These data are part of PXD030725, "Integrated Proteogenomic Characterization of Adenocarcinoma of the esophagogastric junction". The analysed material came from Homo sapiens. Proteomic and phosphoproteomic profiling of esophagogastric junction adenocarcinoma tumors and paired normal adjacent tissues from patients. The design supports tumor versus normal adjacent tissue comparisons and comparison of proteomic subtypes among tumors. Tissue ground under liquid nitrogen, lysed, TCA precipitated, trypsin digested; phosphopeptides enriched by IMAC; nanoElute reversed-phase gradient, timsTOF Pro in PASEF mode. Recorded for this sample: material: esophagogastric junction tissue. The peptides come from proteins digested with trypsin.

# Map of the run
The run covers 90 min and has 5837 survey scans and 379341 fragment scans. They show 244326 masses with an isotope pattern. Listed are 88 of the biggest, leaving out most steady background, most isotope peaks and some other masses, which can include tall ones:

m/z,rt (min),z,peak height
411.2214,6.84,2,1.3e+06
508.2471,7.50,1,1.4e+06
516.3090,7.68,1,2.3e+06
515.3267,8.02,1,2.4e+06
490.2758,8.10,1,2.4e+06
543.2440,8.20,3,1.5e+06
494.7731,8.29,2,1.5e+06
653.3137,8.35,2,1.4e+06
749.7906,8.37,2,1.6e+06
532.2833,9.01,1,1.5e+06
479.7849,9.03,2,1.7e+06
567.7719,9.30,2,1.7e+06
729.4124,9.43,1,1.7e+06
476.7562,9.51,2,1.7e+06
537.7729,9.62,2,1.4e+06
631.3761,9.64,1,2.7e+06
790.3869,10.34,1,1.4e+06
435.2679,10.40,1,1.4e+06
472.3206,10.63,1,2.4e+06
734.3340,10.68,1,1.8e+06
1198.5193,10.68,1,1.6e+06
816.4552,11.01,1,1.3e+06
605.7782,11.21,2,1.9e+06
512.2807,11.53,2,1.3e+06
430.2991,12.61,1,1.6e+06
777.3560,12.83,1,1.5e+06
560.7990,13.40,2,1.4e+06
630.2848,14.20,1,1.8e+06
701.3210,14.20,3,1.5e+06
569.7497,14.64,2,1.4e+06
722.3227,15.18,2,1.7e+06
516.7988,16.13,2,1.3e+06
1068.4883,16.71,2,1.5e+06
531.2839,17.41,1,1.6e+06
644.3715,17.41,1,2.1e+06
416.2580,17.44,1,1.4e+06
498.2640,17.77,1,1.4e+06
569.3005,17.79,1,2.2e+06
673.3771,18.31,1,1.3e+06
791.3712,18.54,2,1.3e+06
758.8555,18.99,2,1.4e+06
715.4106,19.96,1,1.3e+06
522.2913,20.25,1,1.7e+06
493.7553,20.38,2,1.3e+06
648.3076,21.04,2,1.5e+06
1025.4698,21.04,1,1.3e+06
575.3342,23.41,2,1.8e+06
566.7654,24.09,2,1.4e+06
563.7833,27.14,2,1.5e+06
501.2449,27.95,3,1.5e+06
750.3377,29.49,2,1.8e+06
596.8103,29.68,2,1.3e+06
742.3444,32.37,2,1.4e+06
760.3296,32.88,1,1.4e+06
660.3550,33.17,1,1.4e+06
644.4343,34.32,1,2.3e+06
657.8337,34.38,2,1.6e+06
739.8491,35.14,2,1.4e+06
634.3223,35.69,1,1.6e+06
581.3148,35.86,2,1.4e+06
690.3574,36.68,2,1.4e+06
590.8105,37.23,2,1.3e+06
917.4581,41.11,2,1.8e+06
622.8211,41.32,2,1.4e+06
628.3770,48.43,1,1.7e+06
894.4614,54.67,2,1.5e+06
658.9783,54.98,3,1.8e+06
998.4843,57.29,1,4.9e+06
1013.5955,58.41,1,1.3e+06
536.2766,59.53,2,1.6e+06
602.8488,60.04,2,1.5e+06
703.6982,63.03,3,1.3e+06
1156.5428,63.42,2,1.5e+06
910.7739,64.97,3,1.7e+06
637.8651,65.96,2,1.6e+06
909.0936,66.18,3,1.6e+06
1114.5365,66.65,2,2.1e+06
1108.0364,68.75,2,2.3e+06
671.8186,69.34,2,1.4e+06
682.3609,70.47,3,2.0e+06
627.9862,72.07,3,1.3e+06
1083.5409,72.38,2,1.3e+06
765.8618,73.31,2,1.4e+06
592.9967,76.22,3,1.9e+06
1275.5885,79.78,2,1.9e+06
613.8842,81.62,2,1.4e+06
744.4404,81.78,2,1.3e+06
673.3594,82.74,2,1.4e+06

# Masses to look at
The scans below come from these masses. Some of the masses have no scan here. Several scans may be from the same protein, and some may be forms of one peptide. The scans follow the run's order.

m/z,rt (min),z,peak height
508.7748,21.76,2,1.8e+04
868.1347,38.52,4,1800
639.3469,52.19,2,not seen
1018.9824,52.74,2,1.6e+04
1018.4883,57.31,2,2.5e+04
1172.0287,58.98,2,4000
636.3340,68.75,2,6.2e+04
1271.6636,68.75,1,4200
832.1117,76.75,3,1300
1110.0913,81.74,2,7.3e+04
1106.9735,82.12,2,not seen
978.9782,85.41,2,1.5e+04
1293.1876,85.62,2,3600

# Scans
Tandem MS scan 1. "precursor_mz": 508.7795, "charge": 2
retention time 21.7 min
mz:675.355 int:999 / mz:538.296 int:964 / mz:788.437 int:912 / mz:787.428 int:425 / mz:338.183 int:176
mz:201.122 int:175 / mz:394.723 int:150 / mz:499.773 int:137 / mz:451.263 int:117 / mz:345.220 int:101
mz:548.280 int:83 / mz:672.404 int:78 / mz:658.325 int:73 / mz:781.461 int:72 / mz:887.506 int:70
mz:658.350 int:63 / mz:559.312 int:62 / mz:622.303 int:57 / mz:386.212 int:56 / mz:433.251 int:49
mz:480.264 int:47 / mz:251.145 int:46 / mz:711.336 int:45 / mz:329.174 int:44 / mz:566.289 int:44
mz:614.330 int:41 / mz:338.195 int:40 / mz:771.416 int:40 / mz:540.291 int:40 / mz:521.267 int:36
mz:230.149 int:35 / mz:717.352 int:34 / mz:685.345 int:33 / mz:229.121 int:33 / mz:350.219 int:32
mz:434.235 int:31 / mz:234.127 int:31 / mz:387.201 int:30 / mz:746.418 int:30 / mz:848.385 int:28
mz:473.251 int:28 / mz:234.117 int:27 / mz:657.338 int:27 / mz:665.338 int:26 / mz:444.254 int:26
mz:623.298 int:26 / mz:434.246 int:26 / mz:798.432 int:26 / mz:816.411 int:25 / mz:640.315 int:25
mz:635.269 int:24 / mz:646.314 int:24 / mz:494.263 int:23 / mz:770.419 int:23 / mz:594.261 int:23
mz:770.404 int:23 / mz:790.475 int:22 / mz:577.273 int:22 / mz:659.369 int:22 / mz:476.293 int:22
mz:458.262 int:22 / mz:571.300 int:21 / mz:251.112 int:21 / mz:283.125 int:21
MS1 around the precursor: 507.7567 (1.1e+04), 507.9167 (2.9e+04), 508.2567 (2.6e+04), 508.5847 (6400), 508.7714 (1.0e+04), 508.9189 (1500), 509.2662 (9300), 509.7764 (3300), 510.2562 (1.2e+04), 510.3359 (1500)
Interpretation: EVLHSYLR, 0.99
Source protein: Mitochondrial-processing peptidase subunit alpha (PMPCA, Q10713)
Fragment assignments:
mz:675.355 int:999 [y5] / mz:538.296 int:964 [y4] / mz:788.437 int:912 [y6] / mz:787.428 int:425 [unassigned] / mz:338.183 int:176 [y5²⁺]
mz:201.122 int:175 [a2] / mz:394.723 int:150 [y6²⁺] / mz:499.773 int:137 [prec-H2O²⁺] / mz:451.263 int:117 [y3] / mz:345.220 int:101 [unassigned]
mz:548.280 int:83 [b5-H2O] / mz:672.404 int:78 [unassigned] / mz:658.325 int:73 [y5-NH3] / mz:781.461 int:72 [unassigned] / mz:887.506 int:70 [y7]
mz:658.350 int:63 [unassigned] / mz:559.312 int:62 [unassigned] / mz:622.303 int:57 [unassigned] / mz:386.212 int:56 [y6-NH3²⁺] / mz:433.251 int:49 [y3-H2O]
mz:480.264 int:47 [unassigned] / mz:251.145 int:46 [unassigned] / mz:711.336 int:45 [b6-H2O] / mz:329.174 int:44 [y5-H2O²⁺] / mz:566.289 int:44 [b5]
mz:614.330 int:41 [unassigned] / mz:338.195 int:40 [unassigned] / mz:771.416 int:40 [y6-NH3] / mz:540.291 int:40 [unassigned] / mz:521.267 int:36 [y4-NH3]
mz:230.149 int:35 [unassigned] / mz:717.352 int:34 [unassigned] / mz:685.345 int:33 [unassigned] / mz:229.121 int:33 [b2] / mz:350.219 int:32 [int VLH]
mz:434.235 int:31 [y3-NH3] / mz:234.127 int:31 [unassigned] / mz:387.201 int:30 [unassigned] / mz:746.418 int:30 [unassigned] / mz:848.385 int:28 [unassigned]
mz:473.251 int:28 [unassigned] / mz:234.117 int:27 [unassigned] / mz:657.338 int:27 [y5-H2O] / mz:665.338 int:26 [unassigned] / mz:444.254 int:26 [y7²⁺]
mz:623.298 int:26 [unassigned] / mz:434.246 int:26 [unassigned] / mz:798.432 int:26 [unassigned] / mz:816.411 int:25 [unassigned] / mz:640.315 int:25 [unassigned]
mz:635.269 int:24 [unassigned] / mz:646.314 int:24 [unassigned] / mz:494.263 int:23 [unassigned] / mz:770.419 int:23 [y6-H2O] / mz:594.261 int:23 [unassigned]
mz:770.404 int:23 [unassigned] / mz:790.475 int:22 [unassigned] / mz:577.273 int:22 [unassigned] / mz:659.369 int:22 [unassigned] / mz:476.293 int:22 [unassigned]
mz:458.262 int:22 [unassigned] / mz:571.300 int:21 [unassigned] / mz:251.112 int:21 [unassigned] / mz:283.125 int:21 [unassigned]

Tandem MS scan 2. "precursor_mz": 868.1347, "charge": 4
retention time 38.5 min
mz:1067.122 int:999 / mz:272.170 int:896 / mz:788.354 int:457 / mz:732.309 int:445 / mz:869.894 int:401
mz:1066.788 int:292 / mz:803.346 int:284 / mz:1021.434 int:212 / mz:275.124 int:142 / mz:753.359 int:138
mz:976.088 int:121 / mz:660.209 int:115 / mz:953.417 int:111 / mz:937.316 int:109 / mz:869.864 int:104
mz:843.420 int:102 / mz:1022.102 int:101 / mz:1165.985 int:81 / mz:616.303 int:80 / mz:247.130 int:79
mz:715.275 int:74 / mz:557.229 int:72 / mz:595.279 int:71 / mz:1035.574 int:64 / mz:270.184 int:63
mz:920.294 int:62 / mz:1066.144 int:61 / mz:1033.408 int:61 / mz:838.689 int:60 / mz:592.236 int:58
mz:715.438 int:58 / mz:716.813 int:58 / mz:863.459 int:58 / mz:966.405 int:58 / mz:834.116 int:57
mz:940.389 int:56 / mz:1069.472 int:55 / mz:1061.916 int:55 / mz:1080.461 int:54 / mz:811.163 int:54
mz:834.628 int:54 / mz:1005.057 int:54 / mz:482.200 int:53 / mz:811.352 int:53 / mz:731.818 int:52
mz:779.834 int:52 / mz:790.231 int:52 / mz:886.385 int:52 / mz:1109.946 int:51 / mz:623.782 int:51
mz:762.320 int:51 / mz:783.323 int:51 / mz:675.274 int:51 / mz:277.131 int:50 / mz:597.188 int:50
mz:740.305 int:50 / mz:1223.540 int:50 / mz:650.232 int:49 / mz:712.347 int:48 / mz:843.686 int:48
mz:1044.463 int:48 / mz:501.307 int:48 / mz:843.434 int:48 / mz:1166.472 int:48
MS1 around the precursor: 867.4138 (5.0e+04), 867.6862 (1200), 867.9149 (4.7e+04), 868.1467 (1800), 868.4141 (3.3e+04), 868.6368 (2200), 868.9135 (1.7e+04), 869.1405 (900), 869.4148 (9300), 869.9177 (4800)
Interpretation: HHWMYNATSYHHSYEDTGLLC(cam)IHASADPR, 0.90
Source protein: Mitochondrial-processing peptidase subunit alpha (PMPCA, Q10713)
Fragment assignments:
mz:1067.122 int:999 [b27³⁺+i] / mz:272.170 int:896 [y2] / mz:788.354 int:457 [unassigned] / mz:732.309 int:445 [unassigned] / mz:869.894 int:401 [unassigned]
mz:1066.788 int:292 [b27³⁺] / mz:803.346 int:284 [unassigned] / mz:1021.434 int:212 [unassigned] / mz:275.124 int:142 [b2] / mz:753.359 int:138 [y7]
mz:976.088 int:121 [unassigned] / mz:660.209 int:115 [unassigned] / mz:953.417 int:111 [unassigned] / mz:937.316 int:109 [unassigned] / mz:869.864 int:104 [unassigned]
mz:843.420 int:102 [unassigned] / mz:1022.102 int:101 [unassigned] / mz:1165.985 int:81 [b19²⁺] / mz:616.303 int:80 [y6] / mz:247.130 int:79 [a2]
mz:715.275 int:74 [unassigned] / mz:557.229 int:72 [unassigned] / mz:595.279 int:71 [unassigned] / mz:1035.574 int:64 [unassigned] / mz:270.184 int:63 [unassigned]
mz:920.294 int:62 [unassigned] / mz:1066.144 int:61 [unassigned] / mz:1033.408 int:61 [unassigned] / mz:838.689 int:60 [unassigned] / mz:592.236 int:58 [b4]
mz:715.438 int:58 [unassigned] / mz:716.813 int:58 [unassigned] / mz:863.459 int:58 [unassigned] / mz:966.405 int:58 [unassigned] / mz:834.116 int:57 [unassigned]
mz:940.389 int:56 [b7] / mz:1069.472 int:55 [unassigned] / mz:1061.916 int:55 [unassigned] / mz:1080.461 int:54 [unassigned] / mz:811.163 int:54 [unassigned]
mz:834.628 int:54 [unassigned] / mz:1005.057 int:54 [unassigned] / mz:482.200 int:53 [unassigned] / mz:811.352 int:53 [unassigned] / mz:731.818 int:52 [unassigned]
mz:779.834 int:52 [unassigned] / mz:790.231 int:52 [unassigned] / mz:886.385 int:52 [unassigned] / mz:1109.946 int:51 [unassigned] / mz:623.782 int:51 [unassigned]
mz:762.320 int:51 [unassigned] / mz:783.323 int:51 [b12²⁺] / mz:675.274 int:51 [unassigned] / mz:277.131 int:50 [unassigned] / mz:597.188 int:50 [unassigned]
mz:740.305 int:50 [unassigned] / mz:1223.540 int:50 [unassigned] / mz:650.232 int:49 [unassigned] / mz:712.347 int:48 [unassigned] / mz:843.686 int:48 [unassigned]
mz:1044.463 int:48 [unassigned] / mz:501.307 int:48 [unassigned] / mz:843.434 int:48 [unassigned] / mz:1166.472 int:48 [unassigned]

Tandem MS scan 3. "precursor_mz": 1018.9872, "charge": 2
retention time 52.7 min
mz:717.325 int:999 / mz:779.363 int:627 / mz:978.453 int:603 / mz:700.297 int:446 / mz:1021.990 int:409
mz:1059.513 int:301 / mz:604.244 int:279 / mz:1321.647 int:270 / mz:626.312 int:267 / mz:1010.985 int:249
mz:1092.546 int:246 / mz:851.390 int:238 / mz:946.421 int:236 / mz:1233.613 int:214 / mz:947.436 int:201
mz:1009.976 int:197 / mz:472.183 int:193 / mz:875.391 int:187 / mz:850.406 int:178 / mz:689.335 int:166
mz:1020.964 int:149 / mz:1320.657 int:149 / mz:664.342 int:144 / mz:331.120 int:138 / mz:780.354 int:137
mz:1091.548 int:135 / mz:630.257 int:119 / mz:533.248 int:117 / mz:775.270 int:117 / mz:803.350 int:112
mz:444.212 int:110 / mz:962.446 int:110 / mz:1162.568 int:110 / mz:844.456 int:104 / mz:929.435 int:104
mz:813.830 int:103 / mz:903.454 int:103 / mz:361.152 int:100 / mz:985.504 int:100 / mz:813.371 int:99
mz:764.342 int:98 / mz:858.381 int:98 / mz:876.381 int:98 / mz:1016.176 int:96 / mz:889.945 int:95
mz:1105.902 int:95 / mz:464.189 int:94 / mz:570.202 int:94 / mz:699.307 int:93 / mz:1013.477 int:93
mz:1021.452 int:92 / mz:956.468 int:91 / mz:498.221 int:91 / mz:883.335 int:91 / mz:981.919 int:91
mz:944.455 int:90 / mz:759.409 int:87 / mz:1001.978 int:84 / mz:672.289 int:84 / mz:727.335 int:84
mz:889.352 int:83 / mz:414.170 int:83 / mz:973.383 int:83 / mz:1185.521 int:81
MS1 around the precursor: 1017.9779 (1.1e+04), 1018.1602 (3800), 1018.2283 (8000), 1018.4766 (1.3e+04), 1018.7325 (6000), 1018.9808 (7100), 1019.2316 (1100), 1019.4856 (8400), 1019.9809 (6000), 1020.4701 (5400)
Interpretation: C(cam)LSENISAAIQAN(deam)GEMVTK, 0.98
Source protein: Exportin-1 (XPO1, O14980)
Fragment assignments:
mz:717.325 int:999 [b6] / mz:779.363 int:627 [y7] / mz:978.453 int:603 [y9] / mz:700.297 int:446 [b6-NH3] / mz:1021.990 int:409 [unassigned]
mz:1059.513 int:301 [b10] / mz:604.244 int:279 [b5] / mz:1321.647 int:270 [unassigned] / mz:626.312 int:267 [unassigned] / mz:1010.985 int:249 [unassigned]
mz:1092.546 int:246 [unassigned] / mz:851.390 int:238 [unassigned] / mz:946.421 int:236 [b9] / mz:1233.613 int:214 [y12] / mz:947.436 int:201 [unassigned]
mz:1009.976 int:197 [prec-H2O²⁺] / mz:472.183 int:193 [b4-H2O] / mz:875.391 int:187 [b8] / mz:850.406 int:178 [y8] / mz:689.335 int:166 [unassigned]
mz:1020.964 int:149 [unassigned] / mz:1320.657 int:149 [y13] / mz:664.342 int:144 [y6] / mz:331.120 int:138 [unassigned] / mz:780.354 int:137 [unassigned]
mz:1091.548 int:135 [y10] / mz:630.257 int:119 [unassigned] / mz:533.248 int:117 [unassigned] / mz:775.270 int:117 [unassigned] / mz:803.350 int:112 [unassigned]
mz:444.212 int:110 [int LSEN] / mz:962.446 int:110 [unassigned] / mz:1162.568 int:110 [y11] / mz:844.456 int:104 [unassigned] / mz:929.435 int:104 [unassigned]
mz:813.830 int:103 [unassigned] / mz:903.454 int:103 [unassigned] / mz:361.152 int:100 [b3] / mz:985.504 int:100 [unassigned] / mz:813.371 int:99 [unassigned]
mz:764.342 int:98 [unassigned] / mz:858.381 int:98 [b8-NH3] / mz:876.381 int:98 [unassigned] / mz:1016.176 int:96 [unassigned] / mz:889.945 int:95 [unassigned]
mz:1105.902 int:95 [unassigned] / mz:464.189 int:94 [unassigned] / mz:570.202 int:94 [unassigned] / mz:699.307 int:93 [b6-H2O] / mz:1013.477 int:93 [unassigned]
mz:1021.452 int:92 [unassigned] / mz:956.468 int:91 [unassigned] / mz:498.221 int:91 [unassigned] / mz:883.335 int:91 [unassigned] / mz:981.919 int:91 [unassigned]
mz:944.455 int:90 [unassigned] / mz:759.409 int:87 [unassigned] / mz:1001.978 int:84 [unassigned] / mz:672.289 int:84 [unassigned] / mz:727.335 int:84 [unassigned]
mz:889.352 int:83 [unassigned] / mz:414.170 int:83 [unassigned] / mz:973.383 int:83 [unassigned] / mz:1185.521 int:81 [unassigned]

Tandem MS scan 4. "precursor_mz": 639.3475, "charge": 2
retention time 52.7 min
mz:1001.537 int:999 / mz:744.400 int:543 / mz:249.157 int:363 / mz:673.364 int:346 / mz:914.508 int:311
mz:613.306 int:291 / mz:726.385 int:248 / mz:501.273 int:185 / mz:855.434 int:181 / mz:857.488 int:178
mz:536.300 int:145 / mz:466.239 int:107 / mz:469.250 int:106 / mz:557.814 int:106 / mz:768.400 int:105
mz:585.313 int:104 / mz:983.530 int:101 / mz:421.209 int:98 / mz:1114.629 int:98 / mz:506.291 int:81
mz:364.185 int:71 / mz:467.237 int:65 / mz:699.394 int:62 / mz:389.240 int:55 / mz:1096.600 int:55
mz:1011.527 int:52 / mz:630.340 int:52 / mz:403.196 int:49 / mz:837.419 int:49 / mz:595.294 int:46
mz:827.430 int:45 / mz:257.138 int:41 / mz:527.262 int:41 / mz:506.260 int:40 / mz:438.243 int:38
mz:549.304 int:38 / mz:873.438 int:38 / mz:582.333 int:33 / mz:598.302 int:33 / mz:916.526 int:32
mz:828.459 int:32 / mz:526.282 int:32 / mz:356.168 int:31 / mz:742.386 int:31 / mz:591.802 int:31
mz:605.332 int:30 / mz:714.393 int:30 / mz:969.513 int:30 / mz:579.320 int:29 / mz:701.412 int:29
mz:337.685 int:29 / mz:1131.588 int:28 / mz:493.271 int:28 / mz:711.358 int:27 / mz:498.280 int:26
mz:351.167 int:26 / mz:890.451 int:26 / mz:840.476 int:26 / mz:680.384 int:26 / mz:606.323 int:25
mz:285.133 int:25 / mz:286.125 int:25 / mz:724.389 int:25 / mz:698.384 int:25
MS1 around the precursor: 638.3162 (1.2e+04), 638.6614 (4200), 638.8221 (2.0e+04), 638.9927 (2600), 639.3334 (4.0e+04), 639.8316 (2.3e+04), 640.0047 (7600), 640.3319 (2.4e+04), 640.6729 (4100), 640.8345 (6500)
Interpretation: YLSGIAHFLEK, 0.99
Source protein: Mitochondrial-processing peptidase subunit alpha (PMPCA, Q10713)
Fragment assignments:
mz:1001.537 int:999 [y9] / mz:744.400 int:543 [y6] / mz:249.157 int:363 [a2] / mz:673.364 int:346 [y5] / mz:914.508 int:311 [y8]
mz:613.306 int:291 [unassigned] / mz:726.385 int:248 [y6-H2O] / mz:501.273 int:185 [y9²⁺] / mz:855.434 int:181 [unassigned] / mz:857.488 int:178 [y7]
mz:536.300 int:145 [y4] / mz:466.239 int:107 [unassigned] / mz:469.250 int:106 [unassigned] / mz:557.814 int:106 [y10²⁺] / mz:768.400 int:105 [unassigned]
mz:585.313 int:104 [unassigned] / mz:983.530 int:101 [y9-H2O] / mz:421.209 int:98 [b4] / mz:1114.629 int:98 [y10] / mz:506.291 int:81 [unassigned]
mz:364.185 int:71 [b3] / mz:467.237 int:65 [unassigned] / mz:699.394 int:62 [unassigned] / mz:389.240 int:55 [y3] / mz:1096.600 int:55 [y10-H2O]
mz:1011.527 int:52 [unassigned] / mz:630.340 int:52 [prec-H2O²⁺] / mz:403.196 int:49 [b4-H2O] / mz:837.419 int:49 [unassigned] / mz:595.294 int:46 [unassigned]
mz:827.430 int:45 [unassigned] / mz:257.138 int:41 [int HF-CO] / mz:527.262 int:41 [int HFLE] / mz:506.260 int:40 [unassigned] / mz:438.243 int:38 [unassigned]
mz:549.304 int:38 [y10-NH3²⁺] / mz:873.438 int:38 [unassigned] / mz:582.333 int:33 [unassigned] / mz:598.302 int:33 [unassigned] / mz:916.526 int:32 [unassigned]
mz:828.459 int:32 [unassigned] / mz:526.282 int:32 [unassigned] / mz:356.168 int:31 [int AHF] / mz:742.386 int:31 [b7] / mz:591.802 int:31 [unassigned]
mz:605.332 int:30 [b6] / mz:714.393 int:30 [a7] / mz:969.513 int:30 [unassigned] / mz:579.320 int:29 [unassigned] / mz:701.412 int:29 [unassigned]
mz:337.685 int:29 [unassigned] / mz:1131.588 int:28 [b10] / mz:493.271 int:28 [unassigned] / mz:711.358 int:27 [unassigned] / mz:498.280 int:26 [unassigned]
mz:351.167 int:26 [unassigned] / mz:890.451 int:26 [unassigned] / mz:840.476 int:26 [unassigned] / mz:680.384 int:26 [unassigned] / mz:606.323 int:25 [unassigned]
mz:285.133 int:25 [int HF] / mz:286.125 int:25 [unassigned] / mz:724.389 int:25 [unassigned] / mz:698.384 int:25 [unassigned]

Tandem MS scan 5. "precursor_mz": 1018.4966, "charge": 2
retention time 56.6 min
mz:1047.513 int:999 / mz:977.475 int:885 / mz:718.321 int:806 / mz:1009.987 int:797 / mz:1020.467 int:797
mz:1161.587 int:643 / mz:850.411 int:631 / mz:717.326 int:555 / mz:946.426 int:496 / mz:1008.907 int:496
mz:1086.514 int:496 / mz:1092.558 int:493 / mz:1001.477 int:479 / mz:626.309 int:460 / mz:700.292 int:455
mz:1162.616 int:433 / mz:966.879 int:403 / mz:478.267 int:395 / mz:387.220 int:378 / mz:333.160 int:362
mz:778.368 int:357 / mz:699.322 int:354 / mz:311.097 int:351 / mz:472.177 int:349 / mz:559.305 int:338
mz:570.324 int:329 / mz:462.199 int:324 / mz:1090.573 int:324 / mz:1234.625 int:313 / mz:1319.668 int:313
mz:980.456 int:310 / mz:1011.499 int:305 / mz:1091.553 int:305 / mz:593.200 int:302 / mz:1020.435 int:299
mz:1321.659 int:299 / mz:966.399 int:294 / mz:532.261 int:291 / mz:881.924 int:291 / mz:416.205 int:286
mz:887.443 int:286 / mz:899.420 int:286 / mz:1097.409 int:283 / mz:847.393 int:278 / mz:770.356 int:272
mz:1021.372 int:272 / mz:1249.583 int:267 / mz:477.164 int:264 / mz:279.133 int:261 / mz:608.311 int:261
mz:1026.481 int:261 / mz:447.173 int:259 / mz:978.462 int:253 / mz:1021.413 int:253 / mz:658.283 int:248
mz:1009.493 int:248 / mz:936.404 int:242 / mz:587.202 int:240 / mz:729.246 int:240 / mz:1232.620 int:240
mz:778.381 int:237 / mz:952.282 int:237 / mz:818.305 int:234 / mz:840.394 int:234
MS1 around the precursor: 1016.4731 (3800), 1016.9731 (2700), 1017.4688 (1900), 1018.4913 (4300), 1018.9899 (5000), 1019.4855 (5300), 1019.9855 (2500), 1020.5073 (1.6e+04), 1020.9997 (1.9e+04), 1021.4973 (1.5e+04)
Against scan 3, the neutral mass is about 0.98 Da lighter. The peaks in common include that scan's b6 and b9. Moved by the same mass: scan 3's y7 to 778.381, y9 to 977.475, y10 to 1090.573, y11 to 1161.587, y12 to 1232.620.
Interpretation: C(cam)LSENISAAIQANGEMVTK, 0.90
Source protein: Exportin-1 (XPO1, O14980)
Fragment assignments:
mz:1047.513 int:999 [unassigned] / mz:977.475 int:885 [y9] / mz:718.321 int:806 [unassigned] / mz:1009.987 int:797 [prec-NH3²⁺] / mz:1020.467 int:797 [unassigned]
mz:1161.587 int:643 [y11] / mz:850.411 int:631 [unassigned] / mz:717.326 int:555 [b6] / mz:946.426 int:496 [b9] / mz:1008.907 int:496 [unassigned]
mz:1086.514 int:496 [unassigned] / mz:1092.558 int:493 [unassigned] / mz:1001.477 int:479 [unassigned] / mz:626.309 int:460 [unassigned] / mz:700.292 int:455 [b6-NH3]
mz:1162.616 int:433 [unassigned] / mz:966.879 int:403 [unassigned] / mz:478.267 int:395 [y4] / mz:387.220 int:378 [unassigned] / mz:333.160 int:362 [a3]
mz:778.368 int:357 [unassigned] / mz:699.322 int:354 [b6-H2O] / mz:311.097 int:351 [unassigned] / mz:472.177 int:349 [b4-H2O] / mz:559.305 int:338 [unassigned]
mz:570.324 int:329 [unassigned] / mz:462.199 int:324 [unassigned] / mz:1090.573 int:324 [y10] / mz:1234.625 int:313 [unassigned] / mz:1319.668 int:313 [y13]
mz:980.456 int:310 [unassigned] / mz:1011.499 int:305 [unassigned] / mz:1091.553 int:305 [unassigned] / mz:593.200 int:302 [unassigned] / mz:1020.435 int:299 [unassigned]
mz:1321.659 int:299 [unassigned] / mz:966.399 int:294 [unassigned] / mz:532.261 int:291 [unassigned] / mz:881.924 int:291 [y17²⁺] / mz:416.205 int:286 [unassigned]
mz:887.443 int:286 [unassigned] / mz:899.420 int:286 [unassigned] / mz:1097.409 int:283 [unassigned] / mz:847.393 int:278 [unassigned] / mz:770.356 int:272 [unassigned]
mz:1021.372 int:272 [unassigned] / mz:1249.583 int:267 [unassigned] / mz:477.164 int:264 [unassigned] / mz:279.133 int:261 [unassigned] / mz:608.311 int:261 [y12-NH3²⁺]
mz:1026.481 int:261 [unassigned] / mz:447.173 int:259 [unassigned] / mz:978.462 int:253 [unassigned] / mz:1021.413 int:253 [unassigned] / mz:658.283 int:248 [unassigned]
mz:1009.493 int:248 [prec-H2O²⁺] / mz:936.404 int:242 [unassigned] / mz:587.202 int:240 [b5-NH3] / mz:729.246 int:240 [unassigned] / mz:1232.620 int:240 [y12]
mz:778.381 int:237 [y7] / mz:952.282 int:237 [unassigned] / mz:818.305 int:234 [unassigned] / mz:840.394 int:234 [unassigned]

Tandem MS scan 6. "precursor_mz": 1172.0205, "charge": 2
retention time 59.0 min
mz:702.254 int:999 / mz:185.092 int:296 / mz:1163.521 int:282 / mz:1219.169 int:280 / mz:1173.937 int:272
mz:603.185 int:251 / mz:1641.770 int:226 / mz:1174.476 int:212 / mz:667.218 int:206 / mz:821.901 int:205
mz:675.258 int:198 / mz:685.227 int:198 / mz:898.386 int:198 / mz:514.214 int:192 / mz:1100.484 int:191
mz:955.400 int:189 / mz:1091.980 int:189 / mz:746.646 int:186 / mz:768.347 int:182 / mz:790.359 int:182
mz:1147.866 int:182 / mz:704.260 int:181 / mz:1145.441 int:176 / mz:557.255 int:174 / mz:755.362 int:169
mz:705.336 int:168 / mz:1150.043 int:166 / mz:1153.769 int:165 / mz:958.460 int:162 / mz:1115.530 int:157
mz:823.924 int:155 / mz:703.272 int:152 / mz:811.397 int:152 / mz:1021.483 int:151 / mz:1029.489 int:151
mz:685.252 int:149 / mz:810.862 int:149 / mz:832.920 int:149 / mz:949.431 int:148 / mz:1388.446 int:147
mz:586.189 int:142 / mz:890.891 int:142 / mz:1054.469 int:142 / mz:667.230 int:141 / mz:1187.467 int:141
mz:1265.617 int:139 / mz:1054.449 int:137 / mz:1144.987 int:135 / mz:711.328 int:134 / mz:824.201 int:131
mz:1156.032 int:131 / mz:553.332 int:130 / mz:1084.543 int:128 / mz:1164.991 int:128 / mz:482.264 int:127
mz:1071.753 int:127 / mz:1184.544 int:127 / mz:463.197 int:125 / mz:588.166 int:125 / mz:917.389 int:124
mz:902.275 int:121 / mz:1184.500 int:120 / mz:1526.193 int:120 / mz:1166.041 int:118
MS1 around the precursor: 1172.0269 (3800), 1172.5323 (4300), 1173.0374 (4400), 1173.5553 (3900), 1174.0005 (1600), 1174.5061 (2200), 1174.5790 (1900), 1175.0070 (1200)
Interpretation: NEDDEVPVGVEMAENTDNPLR, 0.90
Source protein: Zinc finger MYM-type protein 4 (ZMYM4, Q5VZL5)
Fragment assignments:
mz:702.254 int:999 [b6] / mz:185.092 int:296 [unassigned] / mz:1163.521 int:282 [prec-NH3²⁺] / mz:1219.169 int:280 [unassigned] / mz:1173.937 int:272 [unassigned]
mz:603.185 int:251 [b5] / mz:1641.770 int:226 [y15] / mz:1174.476 int:212 [unassigned] / mz:667.218 int:206 [unassigned] / mz:821.901 int:205 [unassigned]
mz:675.258 int:198 [unassigned] / mz:685.227 int:198 [b6-NH3] / mz:898.386 int:198 [b8] / mz:514.214 int:192 [unassigned] / mz:1100.484 int:191 [unassigned]
mz:955.400 int:189 [b9] / mz:1091.980 int:189 [unassigned] / mz:746.646 int:186 [unassigned] / mz:768.347 int:182 [unassigned] / mz:790.359 int:182 [unassigned]
mz:1147.866 int:182 [unassigned] / mz:704.260 int:181 [unassigned] / mz:1145.441 int:176 [unassigned] / mz:557.255 int:174 [unassigned] / mz:755.362 int:169 [unassigned]
mz:705.336 int:168 [unassigned] / mz:1150.043 int:166 [unassigned] / mz:1153.769 int:165 [unassigned] / mz:958.460 int:162 [y8] / mz:1115.530 int:157 [unassigned]
mz:823.924 int:155 [unassigned] / mz:703.272 int:152 [unassigned] / mz:811.397 int:152 [y7-H2O] / mz:1021.483 int:151 [unassigned] / mz:1029.489 int:151 [y9]
mz:685.252 int:149 [unassigned] / mz:810.862 int:149 [unassigned] / mz:832.920 int:149 [unassigned] / mz:949.431 int:148 [unassigned] / mz:1388.446 int:147 [unassigned]
mz:586.189 int:142 [unassigned] / mz:890.891 int:142 [unassigned] / mz:1054.469 int:142 [b10] / mz:667.230 int:141 [unassigned] / mz:1187.467 int:141 [unassigned]
mz:1265.617 int:139 [unassigned] / mz:1054.449 int:137 [unassigned] / mz:1144.987 int:135 [unassigned] / mz:711.328 int:134 [unassigned] / mz:824.201 int:131 [unassigned]
mz:1156.032 int:131 [unassigned] / mz:553.332 int:130 [unassigned] / mz:1084.543 int:128 [unassigned] / mz:1164.991 int:128 [unassigned] / mz:482.264 int:127 [y4-NH3]
mz:1071.753 int:127 [unassigned] / mz:1184.544 int:127 [unassigned] / mz:463.197 int:125 [unassigned] / mz:588.166 int:125 [unassigned] / mz:917.389 int:124 [unassigned]
mz:902.275 int:121 [unassigned] / mz:1184.500 int:120 [unassigned] / mz:1526.193 int:120 [unassigned] / mz:1166.041 int:118 [unassigned]

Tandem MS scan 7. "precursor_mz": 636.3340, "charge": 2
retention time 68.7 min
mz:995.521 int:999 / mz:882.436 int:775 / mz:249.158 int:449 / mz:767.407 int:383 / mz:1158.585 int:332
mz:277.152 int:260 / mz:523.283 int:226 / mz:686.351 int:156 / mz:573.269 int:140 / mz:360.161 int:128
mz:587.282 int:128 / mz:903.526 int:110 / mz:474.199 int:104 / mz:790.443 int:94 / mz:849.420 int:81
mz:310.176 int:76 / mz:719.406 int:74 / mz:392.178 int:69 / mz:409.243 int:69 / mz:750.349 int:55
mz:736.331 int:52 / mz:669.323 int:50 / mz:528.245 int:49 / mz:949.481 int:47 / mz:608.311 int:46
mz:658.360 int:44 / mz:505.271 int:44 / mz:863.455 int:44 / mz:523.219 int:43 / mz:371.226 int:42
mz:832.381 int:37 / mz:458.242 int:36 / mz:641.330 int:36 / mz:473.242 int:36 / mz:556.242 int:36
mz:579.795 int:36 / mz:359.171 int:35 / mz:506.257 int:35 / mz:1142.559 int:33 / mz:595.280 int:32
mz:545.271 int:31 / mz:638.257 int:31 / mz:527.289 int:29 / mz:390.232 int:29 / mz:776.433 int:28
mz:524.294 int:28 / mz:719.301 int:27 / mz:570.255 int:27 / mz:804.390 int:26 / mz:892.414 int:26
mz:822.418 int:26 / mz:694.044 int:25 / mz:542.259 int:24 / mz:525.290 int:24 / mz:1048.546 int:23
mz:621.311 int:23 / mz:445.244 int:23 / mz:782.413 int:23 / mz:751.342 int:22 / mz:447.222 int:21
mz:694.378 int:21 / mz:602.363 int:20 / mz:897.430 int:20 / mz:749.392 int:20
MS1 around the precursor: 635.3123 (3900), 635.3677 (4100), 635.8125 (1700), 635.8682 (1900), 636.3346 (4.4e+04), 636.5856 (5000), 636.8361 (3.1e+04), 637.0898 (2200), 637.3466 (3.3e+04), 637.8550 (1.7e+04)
Interpretation: IYLDMLNVYK, 0.99
Source protein: Exportin-1 (XPO1, O14980)
Fragment assignments:
mz:995.521 int:999 [y8] / mz:882.436 int:775 [y7] / mz:249.158 int:449 [a2] / mz:767.407 int:383 [y6] / mz:1158.585 int:332 [y9]
mz:277.152 int:260 [b2] / mz:523.283 int:226 [y4] / mz:686.351 int:156 [unassigned] / mz:573.269 int:140 [unassigned] / mz:360.161 int:128 [int LDM]
mz:587.282 int:128 [unassigned] / mz:903.526 int:110 [unassigned] / mz:474.199 int:104 [int DMLN] / mz:790.443 int:94 [unassigned] / mz:849.420 int:81 [unassigned]
mz:310.176 int:76 [y2] / mz:719.406 int:74 [unassigned] / mz:392.178 int:69 [int YLD] / mz:409.243 int:69 [y3] / mz:750.349 int:55 [unassigned]
mz:736.331 int:52 [unassigned] / mz:669.323 int:50 [unassigned] / mz:528.245 int:49 [unassigned] / mz:949.481 int:47 [unassigned] / mz:608.311 int:46 [unassigned]
mz:658.360 int:44 [unassigned] / mz:505.271 int:44 [b4] / mz:863.455 int:44 [unassigned] / mz:523.219 int:43 [int YLDM] / mz:371.226 int:42 [unassigned]
mz:832.381 int:37 [unassigned] / mz:458.242 int:36 [int MLNV] / mz:641.330 int:36 [unassigned] / mz:473.242 int:36 [int LDML] / mz:556.242 int:36 [unassigned]
mz:579.795 int:36 [y9²⁺] / mz:359.171 int:35 [int MLN] / mz:506.257 int:35 [y4-NH3] / mz:1142.559 int:33 [unassigned] / mz:595.280 int:32 [unassigned]
mz:545.271 int:31 [unassigned] / mz:638.257 int:31 [unassigned] / mz:527.289 int:29 [unassigned] / mz:390.232 int:29 [b3] / mz:776.433 int:28 [unassigned]
mz:524.294 int:28 [unassigned] / mz:719.301 int:27 [unassigned] / mz:570.255 int:27 [unassigned] / mz:804.390 int:26 [unassigned] / mz:892.414 int:26 [unassigned]
mz:822.418 int:26 [unassigned] / mz:694.044 int:25 [unassigned] / mz:542.259 int:24 [unassigned] / mz:525.290 int:24 [unassigned] / mz:1048.546 int:23 [unassigned]
mz:621.311 int:23 [unassigned] / mz:445.244 int:23 [unassigned] / mz:782.413 int:23 [unassigned] / mz:751.342 int:22 [unassigned] / mz:447.222 int:21 [unassigned]
mz:694.378 int:21 [unassigned] / mz:602.363 int:20 [unassigned] / mz:897.430 int:20 [unassigned] / mz:749.392 int:20 [b6]

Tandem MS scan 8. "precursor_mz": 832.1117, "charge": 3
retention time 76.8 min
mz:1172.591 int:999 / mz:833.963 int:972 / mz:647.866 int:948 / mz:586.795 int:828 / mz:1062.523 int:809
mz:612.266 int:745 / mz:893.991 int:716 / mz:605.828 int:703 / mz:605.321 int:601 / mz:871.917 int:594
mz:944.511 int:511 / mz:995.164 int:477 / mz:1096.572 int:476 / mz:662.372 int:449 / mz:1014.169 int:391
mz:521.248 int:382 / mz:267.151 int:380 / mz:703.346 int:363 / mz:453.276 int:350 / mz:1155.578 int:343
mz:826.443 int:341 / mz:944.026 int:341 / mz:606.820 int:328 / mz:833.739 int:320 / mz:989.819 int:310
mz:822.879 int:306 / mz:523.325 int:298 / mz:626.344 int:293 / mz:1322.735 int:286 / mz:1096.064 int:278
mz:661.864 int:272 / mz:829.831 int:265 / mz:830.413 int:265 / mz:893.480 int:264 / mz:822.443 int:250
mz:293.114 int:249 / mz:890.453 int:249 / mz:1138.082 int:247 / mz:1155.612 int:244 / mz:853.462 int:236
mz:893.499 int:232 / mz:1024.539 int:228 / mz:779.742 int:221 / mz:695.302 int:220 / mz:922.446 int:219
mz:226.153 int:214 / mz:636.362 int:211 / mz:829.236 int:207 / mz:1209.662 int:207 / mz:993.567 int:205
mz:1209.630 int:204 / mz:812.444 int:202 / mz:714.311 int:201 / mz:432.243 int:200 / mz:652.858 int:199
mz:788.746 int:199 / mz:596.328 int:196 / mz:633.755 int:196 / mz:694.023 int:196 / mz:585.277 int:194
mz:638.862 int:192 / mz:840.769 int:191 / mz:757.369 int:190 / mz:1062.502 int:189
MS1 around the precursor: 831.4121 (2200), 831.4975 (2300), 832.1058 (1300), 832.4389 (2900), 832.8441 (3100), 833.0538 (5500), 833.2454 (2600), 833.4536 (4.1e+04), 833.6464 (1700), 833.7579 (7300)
Interpretation: GKPAVAALGDLTDLPTYEHIQTAL, 0.85
Source protein: Mitochondrial-processing peptidase subunit alpha (PMPCA, Q10713)
Fragment assignments:
mz:1172.591 int:999 [y10] / mz:833.963 int:972 [unassigned] / mz:647.866 int:948 [unassigned] / mz:586.795 int:828 [y10²⁺] / mz:1062.523 int:809 [y20-NH3²⁺]
mz:612.266 int:745 [unassigned] / mz:893.991 int:716 [unassigned] / mz:605.828 int:703 [b13²⁺+i] / mz:605.321 int:601 [b13²⁺] / mz:871.917 int:594 [unassigned]
mz:944.511 int:511 [unassigned] / mz:995.164 int:477 [unassigned] / mz:1096.572 int:476 [b21²⁺+i] / mz:662.372 int:449 [unassigned] / mz:1014.169 int:391 [unassigned]
mz:521.248 int:382 [unassigned] / mz:267.151 int:380 [unassigned] / mz:703.346 int:363 [unassigned] / mz:453.276 int:350 [b5] / mz:1155.578 int:343 [y10-NH3]
mz:826.443 int:341 [prec-NH3³⁺] / mz:944.026 int:341 [unassigned] / mz:606.820 int:328 [unassigned] / mz:833.739 int:320 [unassigned] / mz:989.819 int:310 [unassigned]
mz:822.879 int:306 [unassigned] / mz:523.325 int:298 [unassigned] / mz:626.344 int:293 [unassigned] / mz:1322.735 int:286 [b14] / mz:1096.064 int:278 [b21²⁺]
mz:661.864 int:272 [b14²⁺] / mz:829.831 int:265 [unassigned] / mz:830.413 int:265 [unassigned] / mz:893.480 int:264 [unassigned] / mz:822.443 int:250 [unassigned]
mz:293.114 int:249 [unassigned] / mz:890.453 int:249 [unassigned] / mz:1138.082 int:247 [b22-NH3²⁺] / mz:1155.612 int:244 [unassigned] / mz:853.462 int:236 [unassigned]
mz:893.499 int:232 [unassigned] / mz:1024.539 int:228 [unassigned] / mz:779.742 int:221 [unassigned] / mz:695.302 int:220 [unassigned] / mz:922.446 int:219 [unassigned]
mz:226.153 int:214 [unassigned] / mz:636.362 int:211 [unassigned] / mz:829.236 int:207 [unassigned] / mz:1209.662 int:207 [unassigned] / mz:993.567 int:205 [b11]
mz:1209.630 int:204 [b13] / mz:812.444 int:202 [unassigned] / mz:714.311 int:201 [unassigned] / mz:432.243 int:200 [y4] / mz:652.858 int:199 [b14-H2O²⁺]
mz:788.746 int:199 [unassigned] / mz:596.328 int:196 [b13-H2O²⁺] / mz:633.755 int:196 [unassigned] / mz:694.023 int:196 [unassigned] / mz:585.277 int:194 [unassigned]
mz:638.862 int:192 [unassigned] / mz:840.769 int:191 [unassigned] / mz:757.369 int:190 [unassigned] / mz:1062.502 int:189 [unassigned]

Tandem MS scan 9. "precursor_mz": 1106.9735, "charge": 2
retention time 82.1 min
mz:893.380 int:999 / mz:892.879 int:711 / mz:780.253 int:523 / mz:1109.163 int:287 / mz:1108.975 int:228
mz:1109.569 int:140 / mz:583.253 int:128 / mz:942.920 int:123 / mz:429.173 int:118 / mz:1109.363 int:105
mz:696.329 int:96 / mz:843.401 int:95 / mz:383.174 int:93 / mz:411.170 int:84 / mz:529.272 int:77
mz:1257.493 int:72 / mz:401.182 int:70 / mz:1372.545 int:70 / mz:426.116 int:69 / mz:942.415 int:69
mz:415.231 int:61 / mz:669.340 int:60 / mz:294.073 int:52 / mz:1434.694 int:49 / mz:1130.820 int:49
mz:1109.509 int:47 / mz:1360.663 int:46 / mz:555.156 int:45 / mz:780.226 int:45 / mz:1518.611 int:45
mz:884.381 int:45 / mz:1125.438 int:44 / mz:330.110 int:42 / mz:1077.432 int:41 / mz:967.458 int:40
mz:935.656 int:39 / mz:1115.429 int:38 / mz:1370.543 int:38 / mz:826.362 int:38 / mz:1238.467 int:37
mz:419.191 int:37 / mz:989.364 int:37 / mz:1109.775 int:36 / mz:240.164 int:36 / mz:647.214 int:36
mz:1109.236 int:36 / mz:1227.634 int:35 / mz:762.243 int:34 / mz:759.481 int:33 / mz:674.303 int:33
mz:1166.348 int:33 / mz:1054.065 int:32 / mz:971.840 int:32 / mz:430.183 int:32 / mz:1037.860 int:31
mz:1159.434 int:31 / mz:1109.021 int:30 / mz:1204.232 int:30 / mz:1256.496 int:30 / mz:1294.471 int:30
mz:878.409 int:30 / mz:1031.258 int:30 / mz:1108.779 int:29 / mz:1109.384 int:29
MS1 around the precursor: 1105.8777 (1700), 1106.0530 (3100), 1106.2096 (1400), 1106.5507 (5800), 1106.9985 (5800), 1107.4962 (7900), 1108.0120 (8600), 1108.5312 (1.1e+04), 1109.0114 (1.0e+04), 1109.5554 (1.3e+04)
Interpretation: (pyro)-QMSVPGIFNPHEIPEEMC(cam)D, 0.99
Source protein: Exportin-1 (XPO1, O14980)
Fragment assignments:
mz:893.380 int:999 [y15²⁺+i] / mz:892.879 int:711 [y15²⁺] / mz:780.253 int:523 [y6] / mz:1109.163 int:287 [unassigned] / mz:1108.975 int:228 [unassigned]
mz:1109.569 int:140 [unassigned] / mz:583.253 int:128 [b6] / mz:942.920 int:123 [y16²⁺+i] / mz:429.173 int:118 [b4] / mz:1109.363 int:105 [unassigned]
mz:696.329 int:96 [b7] / mz:843.401 int:95 [b8] / mz:383.174 int:93 [unassigned] / mz:411.170 int:84 [b4-H2O] / mz:529.272 int:77 [int PGIFN]
mz:1257.493 int:72 [unassigned] / mz:401.182 int:70 [a4] / mz:1372.545 int:70 [unassigned] / mz:426.116 int:69 [unassigned] / mz:942.415 int:69 [y16²⁺]
mz:415.231 int:61 [int PGIF] / mz:669.340 int:60 [unassigned] / mz:294.073 int:52 [y2] / mz:1434.694 int:49 [unassigned] / mz:1130.820 int:49 [unassigned]
mz:1109.509 int:47 [unassigned] / mz:1360.663 int:46 [unassigned] / mz:555.156 int:45 [unassigned] / mz:780.226 int:45 [unassigned] / mz:1518.611 int:45 [unassigned]
mz:884.381 int:45 [y15-NH3²⁺] / mz:1125.438 int:44 [unassigned] / mz:330.110 int:42 [b3] / mz:1077.432 int:41 [unassigned] / mz:967.458 int:40 [unassigned]
mz:935.656 int:39 [unassigned] / mz:1115.429 int:38 [unassigned] / mz:1370.543 int:38 [y11] / mz:826.362 int:38 [unassigned] / mz:1238.467 int:37 [y10-H2O]
mz:419.191 int:37 [unassigned] / mz:989.364 int:37 [unassigned] / mz:1109.775 int:36 [unassigned] / mz:240.164 int:36 [unassigned] / mz:647.214 int:36 [int PEEMC(cam)]
mz:1109.236 int:36 [unassigned] / mz:1227.634 int:35 [unassigned] / mz:762.243 int:34 [y6-H2O] / mz:759.481 int:33 [unassigned] / mz:674.303 int:33 [unassigned]
mz:1166.348 int:33 [unassigned] / mz:1054.065 int:32 [unassigned] / mz:971.840 int:32 [unassigned] / mz:430.183 int:32 [unassigned] / mz:1037.860 int:31 [unassigned]
mz:1159.434 int:31 [y9] / mz:1109.021 int:30 [unassigned] / mz:1204.232 int:30 [unassigned] / mz:1256.496 int:30 [y10] / mz:1294.471 int:30 [unassigned]
mz:878.409 int:30 [unassigned] / mz:1031.258 int:30 [unassigned] / mz:1108.779 int:29 [unassigned] / mz:1109.384 int:29 [unassigned]

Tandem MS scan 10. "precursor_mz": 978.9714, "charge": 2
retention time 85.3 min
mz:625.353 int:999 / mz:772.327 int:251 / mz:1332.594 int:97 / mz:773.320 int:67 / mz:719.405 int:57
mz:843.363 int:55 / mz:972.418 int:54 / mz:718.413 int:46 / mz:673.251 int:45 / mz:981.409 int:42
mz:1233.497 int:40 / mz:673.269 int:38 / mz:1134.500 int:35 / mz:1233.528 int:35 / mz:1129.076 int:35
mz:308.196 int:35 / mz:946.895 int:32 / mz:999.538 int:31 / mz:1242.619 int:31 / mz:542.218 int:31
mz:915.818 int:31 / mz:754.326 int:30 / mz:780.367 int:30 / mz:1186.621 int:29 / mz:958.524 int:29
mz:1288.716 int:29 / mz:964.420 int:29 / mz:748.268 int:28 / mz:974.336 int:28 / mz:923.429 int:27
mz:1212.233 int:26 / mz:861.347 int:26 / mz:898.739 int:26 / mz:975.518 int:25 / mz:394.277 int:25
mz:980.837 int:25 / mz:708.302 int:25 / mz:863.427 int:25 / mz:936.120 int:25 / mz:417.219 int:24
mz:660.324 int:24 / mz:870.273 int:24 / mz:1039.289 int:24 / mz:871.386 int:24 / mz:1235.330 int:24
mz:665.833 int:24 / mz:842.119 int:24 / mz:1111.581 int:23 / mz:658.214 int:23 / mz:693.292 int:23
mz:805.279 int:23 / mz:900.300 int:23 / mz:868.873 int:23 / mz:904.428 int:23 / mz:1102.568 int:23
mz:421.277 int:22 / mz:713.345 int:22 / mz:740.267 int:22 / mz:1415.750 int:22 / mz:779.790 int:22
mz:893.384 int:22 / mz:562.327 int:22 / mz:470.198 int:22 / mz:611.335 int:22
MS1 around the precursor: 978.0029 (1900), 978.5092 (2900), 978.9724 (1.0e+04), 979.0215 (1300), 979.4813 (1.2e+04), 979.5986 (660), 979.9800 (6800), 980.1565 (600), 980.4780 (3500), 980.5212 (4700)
Interpretation: SNDPQMVAENFVPPLLDA, 0.90
Source protein: Exportin-1 (XPO1, O14980)
Fragment assignments:
mz:625.353 int:999 [y6] / mz:772.327 int:251 [b7] / mz:1332.594 int:97 [b12] / mz:773.320 int:67 [unassigned] / mz:719.405 int:57 [unassigned]
mz:843.363 int:55 [b8] / mz:972.418 int:54 [b9] / mz:718.413 int:46 [unassigned] / mz:673.251 int:45 [unassigned] / mz:981.409 int:42 [unassigned]
mz:1233.497 int:40 [unassigned] / mz:673.269 int:38 [b6] / mz:1134.500 int:35 [unassigned] / mz:1233.528 int:35 [b11] / mz:1129.076 int:35 [unassigned]
mz:308.196 int:35 [int PPL] / mz:946.895 int:32 [unassigned] / mz:999.538 int:31 [unassigned] / mz:1242.619 int:31 [unassigned] / mz:542.218 int:31 [b5]
mz:915.818 int:31 [unassigned] / mz:754.326 int:30 [b7-H2O] / mz:780.367 int:30 [unassigned] / mz:1186.621 int:29 [unassigned] / mz:958.524 int:29 [unassigned]
mz:1288.716 int:29 [unassigned] / mz:964.420 int:29 [unassigned] / mz:748.268 int:28 [unassigned] / mz:974.336 int:28 [unassigned] / mz:923.429 int:27 [unassigned]
mz:1212.233 int:26 [unassigned] / mz:861.347 int:26 [unassigned] / mz:898.739 int:26 [unassigned] / mz:975.518 int:25 [unassigned] / mz:394.277 int:25 [unassigned]
mz:980.837 int:25 [unassigned] / mz:708.302 int:25 [unassigned] / mz:863.427 int:25 [unassigned] / mz:936.120 int:25 [unassigned] / mz:417.219 int:24 [unassigned]
mz:660.324 int:24 [unassigned] / mz:870.273 int:24 [unassigned] / mz:1039.289 int:24 [unassigned] / mz:871.386 int:24 [unassigned] / mz:1235.330 int:24 [unassigned]
mz:665.833 int:24 [unassigned] / mz:842.119 int:24 [unassigned] / mz:1111.581 int:23 [unassigned] / mz:658.214 int:23 [unassigned] / mz:693.292 int:23 [unassigned]
mz:805.279 int:23 [unassigned] / mz:900.300 int:23 [unassigned] / mz:868.873 int:23 [unassigned] / mz:904.428 int:23 [unassigned] / mz:1102.568 int:23 [unassigned]
mz:421.277 int:22 [unassigned] / mz:713.345 int:22 [unassigned] / mz:740.267 int:22 [unassigned] / mz:1415.750 int:22 [y13] / mz:779.790 int:22 [unassigned]
mz:893.384 int:22 [unassigned] / mz:562.327 int:22 [unassigned] / mz:470.198 int:22 [unassigned] / mz:611.335 int:22 [unassigned]

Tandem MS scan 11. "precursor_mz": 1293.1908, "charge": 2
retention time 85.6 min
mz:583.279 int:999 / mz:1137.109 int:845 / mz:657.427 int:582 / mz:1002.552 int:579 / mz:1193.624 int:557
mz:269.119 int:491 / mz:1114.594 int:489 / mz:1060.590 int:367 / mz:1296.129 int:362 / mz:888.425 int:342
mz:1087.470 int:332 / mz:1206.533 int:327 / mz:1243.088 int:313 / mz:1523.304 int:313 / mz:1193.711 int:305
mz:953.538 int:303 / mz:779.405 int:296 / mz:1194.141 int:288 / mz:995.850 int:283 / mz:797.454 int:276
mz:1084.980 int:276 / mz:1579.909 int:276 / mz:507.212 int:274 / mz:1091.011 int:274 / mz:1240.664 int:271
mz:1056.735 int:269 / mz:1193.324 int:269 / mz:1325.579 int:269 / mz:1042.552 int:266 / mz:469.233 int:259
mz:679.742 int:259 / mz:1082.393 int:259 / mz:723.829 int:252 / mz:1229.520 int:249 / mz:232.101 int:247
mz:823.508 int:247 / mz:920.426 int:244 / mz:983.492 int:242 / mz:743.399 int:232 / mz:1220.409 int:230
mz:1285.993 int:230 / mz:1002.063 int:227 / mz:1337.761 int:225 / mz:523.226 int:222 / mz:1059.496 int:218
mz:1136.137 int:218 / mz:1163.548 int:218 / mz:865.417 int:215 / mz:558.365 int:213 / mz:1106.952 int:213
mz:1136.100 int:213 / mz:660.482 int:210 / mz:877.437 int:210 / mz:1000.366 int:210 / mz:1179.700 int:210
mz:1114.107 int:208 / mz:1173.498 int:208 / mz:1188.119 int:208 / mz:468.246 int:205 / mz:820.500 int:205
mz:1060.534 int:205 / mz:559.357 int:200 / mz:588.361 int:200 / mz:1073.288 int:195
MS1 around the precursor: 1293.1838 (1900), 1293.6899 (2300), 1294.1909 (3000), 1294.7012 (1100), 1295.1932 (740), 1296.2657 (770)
Interpretation: SLNPGNPVNNQIFLQEYVANLLK, 0.60
Source protein: Exportin-1 (XPO1, O14980), if the peptide is right
Fragment assignments:
mz:583.279 int:999 [b6] / mz:1137.109 int:845 [unassigned] / mz:657.427 int:582 [y6] / mz:1002.552 int:579 [unassigned] / mz:1193.624 int:557 [unassigned]
mz:269.119 int:491 [unassigned] / mz:1114.594 int:489 [unassigned] / mz:1060.590 int:367 [unassigned] / mz:1296.129 int:362 [unassigned] / mz:888.425 int:342 [unassigned]
mz:1087.470 int:332 [unassigned] / mz:1206.533 int:327 [unassigned] / mz:1243.088 int:313 [unassigned] / mz:1523.304 int:313 [unassigned] / mz:1193.711 int:305 [unassigned]
mz:953.538 int:303 [y16²⁺] / mz:779.405 int:296 [b8] / mz:1194.141 int:288 [unassigned] / mz:995.850 int:283 [unassigned] / mz:797.454 int:276 [unassigned]
mz:1084.980 int:276 [unassigned] / mz:1579.909 int:276 [unassigned] / mz:507.212 int:274 [unassigned] / mz:1091.011 int:274 [unassigned] / mz:1240.664 int:271 [y22-H2O²⁺]
mz:1056.735 int:269 [unassigned] / mz:1193.324 int:269 [unassigned] / mz:1325.579 int:269 [unassigned] / mz:1042.552 int:266 [unassigned] / mz:469.233 int:259 [b5]
mz:679.742 int:259 [unassigned] / mz:1082.393 int:259 [unassigned] / mz:723.829 int:252 [unassigned] / mz:1229.520 int:249 [unassigned] / mz:232.101 int:247 [unassigned]
mz:823.508 int:247 [unassigned] / mz:920.426 int:244 [unassigned] / mz:983.492 int:242 [unassigned] / mz:743.399 int:232 [unassigned] / mz:1220.409 int:230 [unassigned]
mz:1285.993 int:230 [unassigned] / mz:1002.063 int:227 [y17²⁺] / mz:1337.761 int:225 [y11] / mz:523.226 int:222 [unassigned] / mz:1059.496 int:218 [unassigned]
mz:1136.137 int:218 [unassigned] / mz:1163.548 int:218 [unassigned] / mz:865.417 int:215 [unassigned] / mz:558.365 int:213 [y5] / mz:1106.952 int:213 [unassigned]
mz:1136.100 int:213 [y20²⁺] / mz:660.482 int:210 [unassigned] / mz:877.437 int:210 [unassigned] / mz:1000.366 int:210 [unassigned] / mz:1179.700 int:210 [unassigned]
mz:1114.107 int:208 [unassigned] / mz:1173.498 int:208 [unassigned] / mz:1188.119 int:208 [unassigned] / mz:468.246 int:205 [unassigned] / mz:820.500 int:205 [y7]
mz:1060.534 int:205 [unassigned] / mz:559.357 int:200 [unassigned] / mz:588.361 int:200 [unassigned] / mz:1073.288 int:195 [unassigned]

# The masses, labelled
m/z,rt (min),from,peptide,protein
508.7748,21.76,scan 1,EVLHSYLR,PMPCA
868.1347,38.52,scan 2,HHWMYNATSYHHSYEDTGLLC(cam)IHASADPR,PMPCA
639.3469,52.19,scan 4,YLSGIAHFLEK,PMPCA
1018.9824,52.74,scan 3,C(cam)LSENISAAIQAN(deam)GEMVTK,XPO1
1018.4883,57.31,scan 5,C(cam)LSENISAAIQANGEMVTK,XPO1
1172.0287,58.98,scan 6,NEDDEVPVGVEMAENTDNPLR,ZMYM4
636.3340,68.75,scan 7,IYLDMLNVYK,XPO1
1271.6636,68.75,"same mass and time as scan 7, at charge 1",IYLDMLNVYK,XPO1
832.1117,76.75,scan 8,GKPAVAALGDLTDLPTYEHIQTAL,PMPCA
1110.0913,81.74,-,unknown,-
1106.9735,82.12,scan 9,(pyro)-QMSVPGIFNPHEIPEEMC(cam)D,XPO1
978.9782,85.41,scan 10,SNDPQMVAENFVPPLLDA,XPO1
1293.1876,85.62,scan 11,SLNPGNPVNNQIFLQEYVANLLK (uncertain),"XPO1, if the peptide is right"

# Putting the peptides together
- Scans 1, 2, 4 and 8: 4 peptides of Mitochondrial-processing peptidase subunit alpha (PMPCA, Q10713). These scans cover residues 104-114, 236-243, 371-399 and 487-510 of its 525 residues.
- Scans 3, 5, 7, 9 and 10: 4 peptides of Exportin-1 (XPO1, O14980). These scans cover residues 713-741, 766-783 and 1053-1071 of its 1071 residues. Scan 11 may belong here too.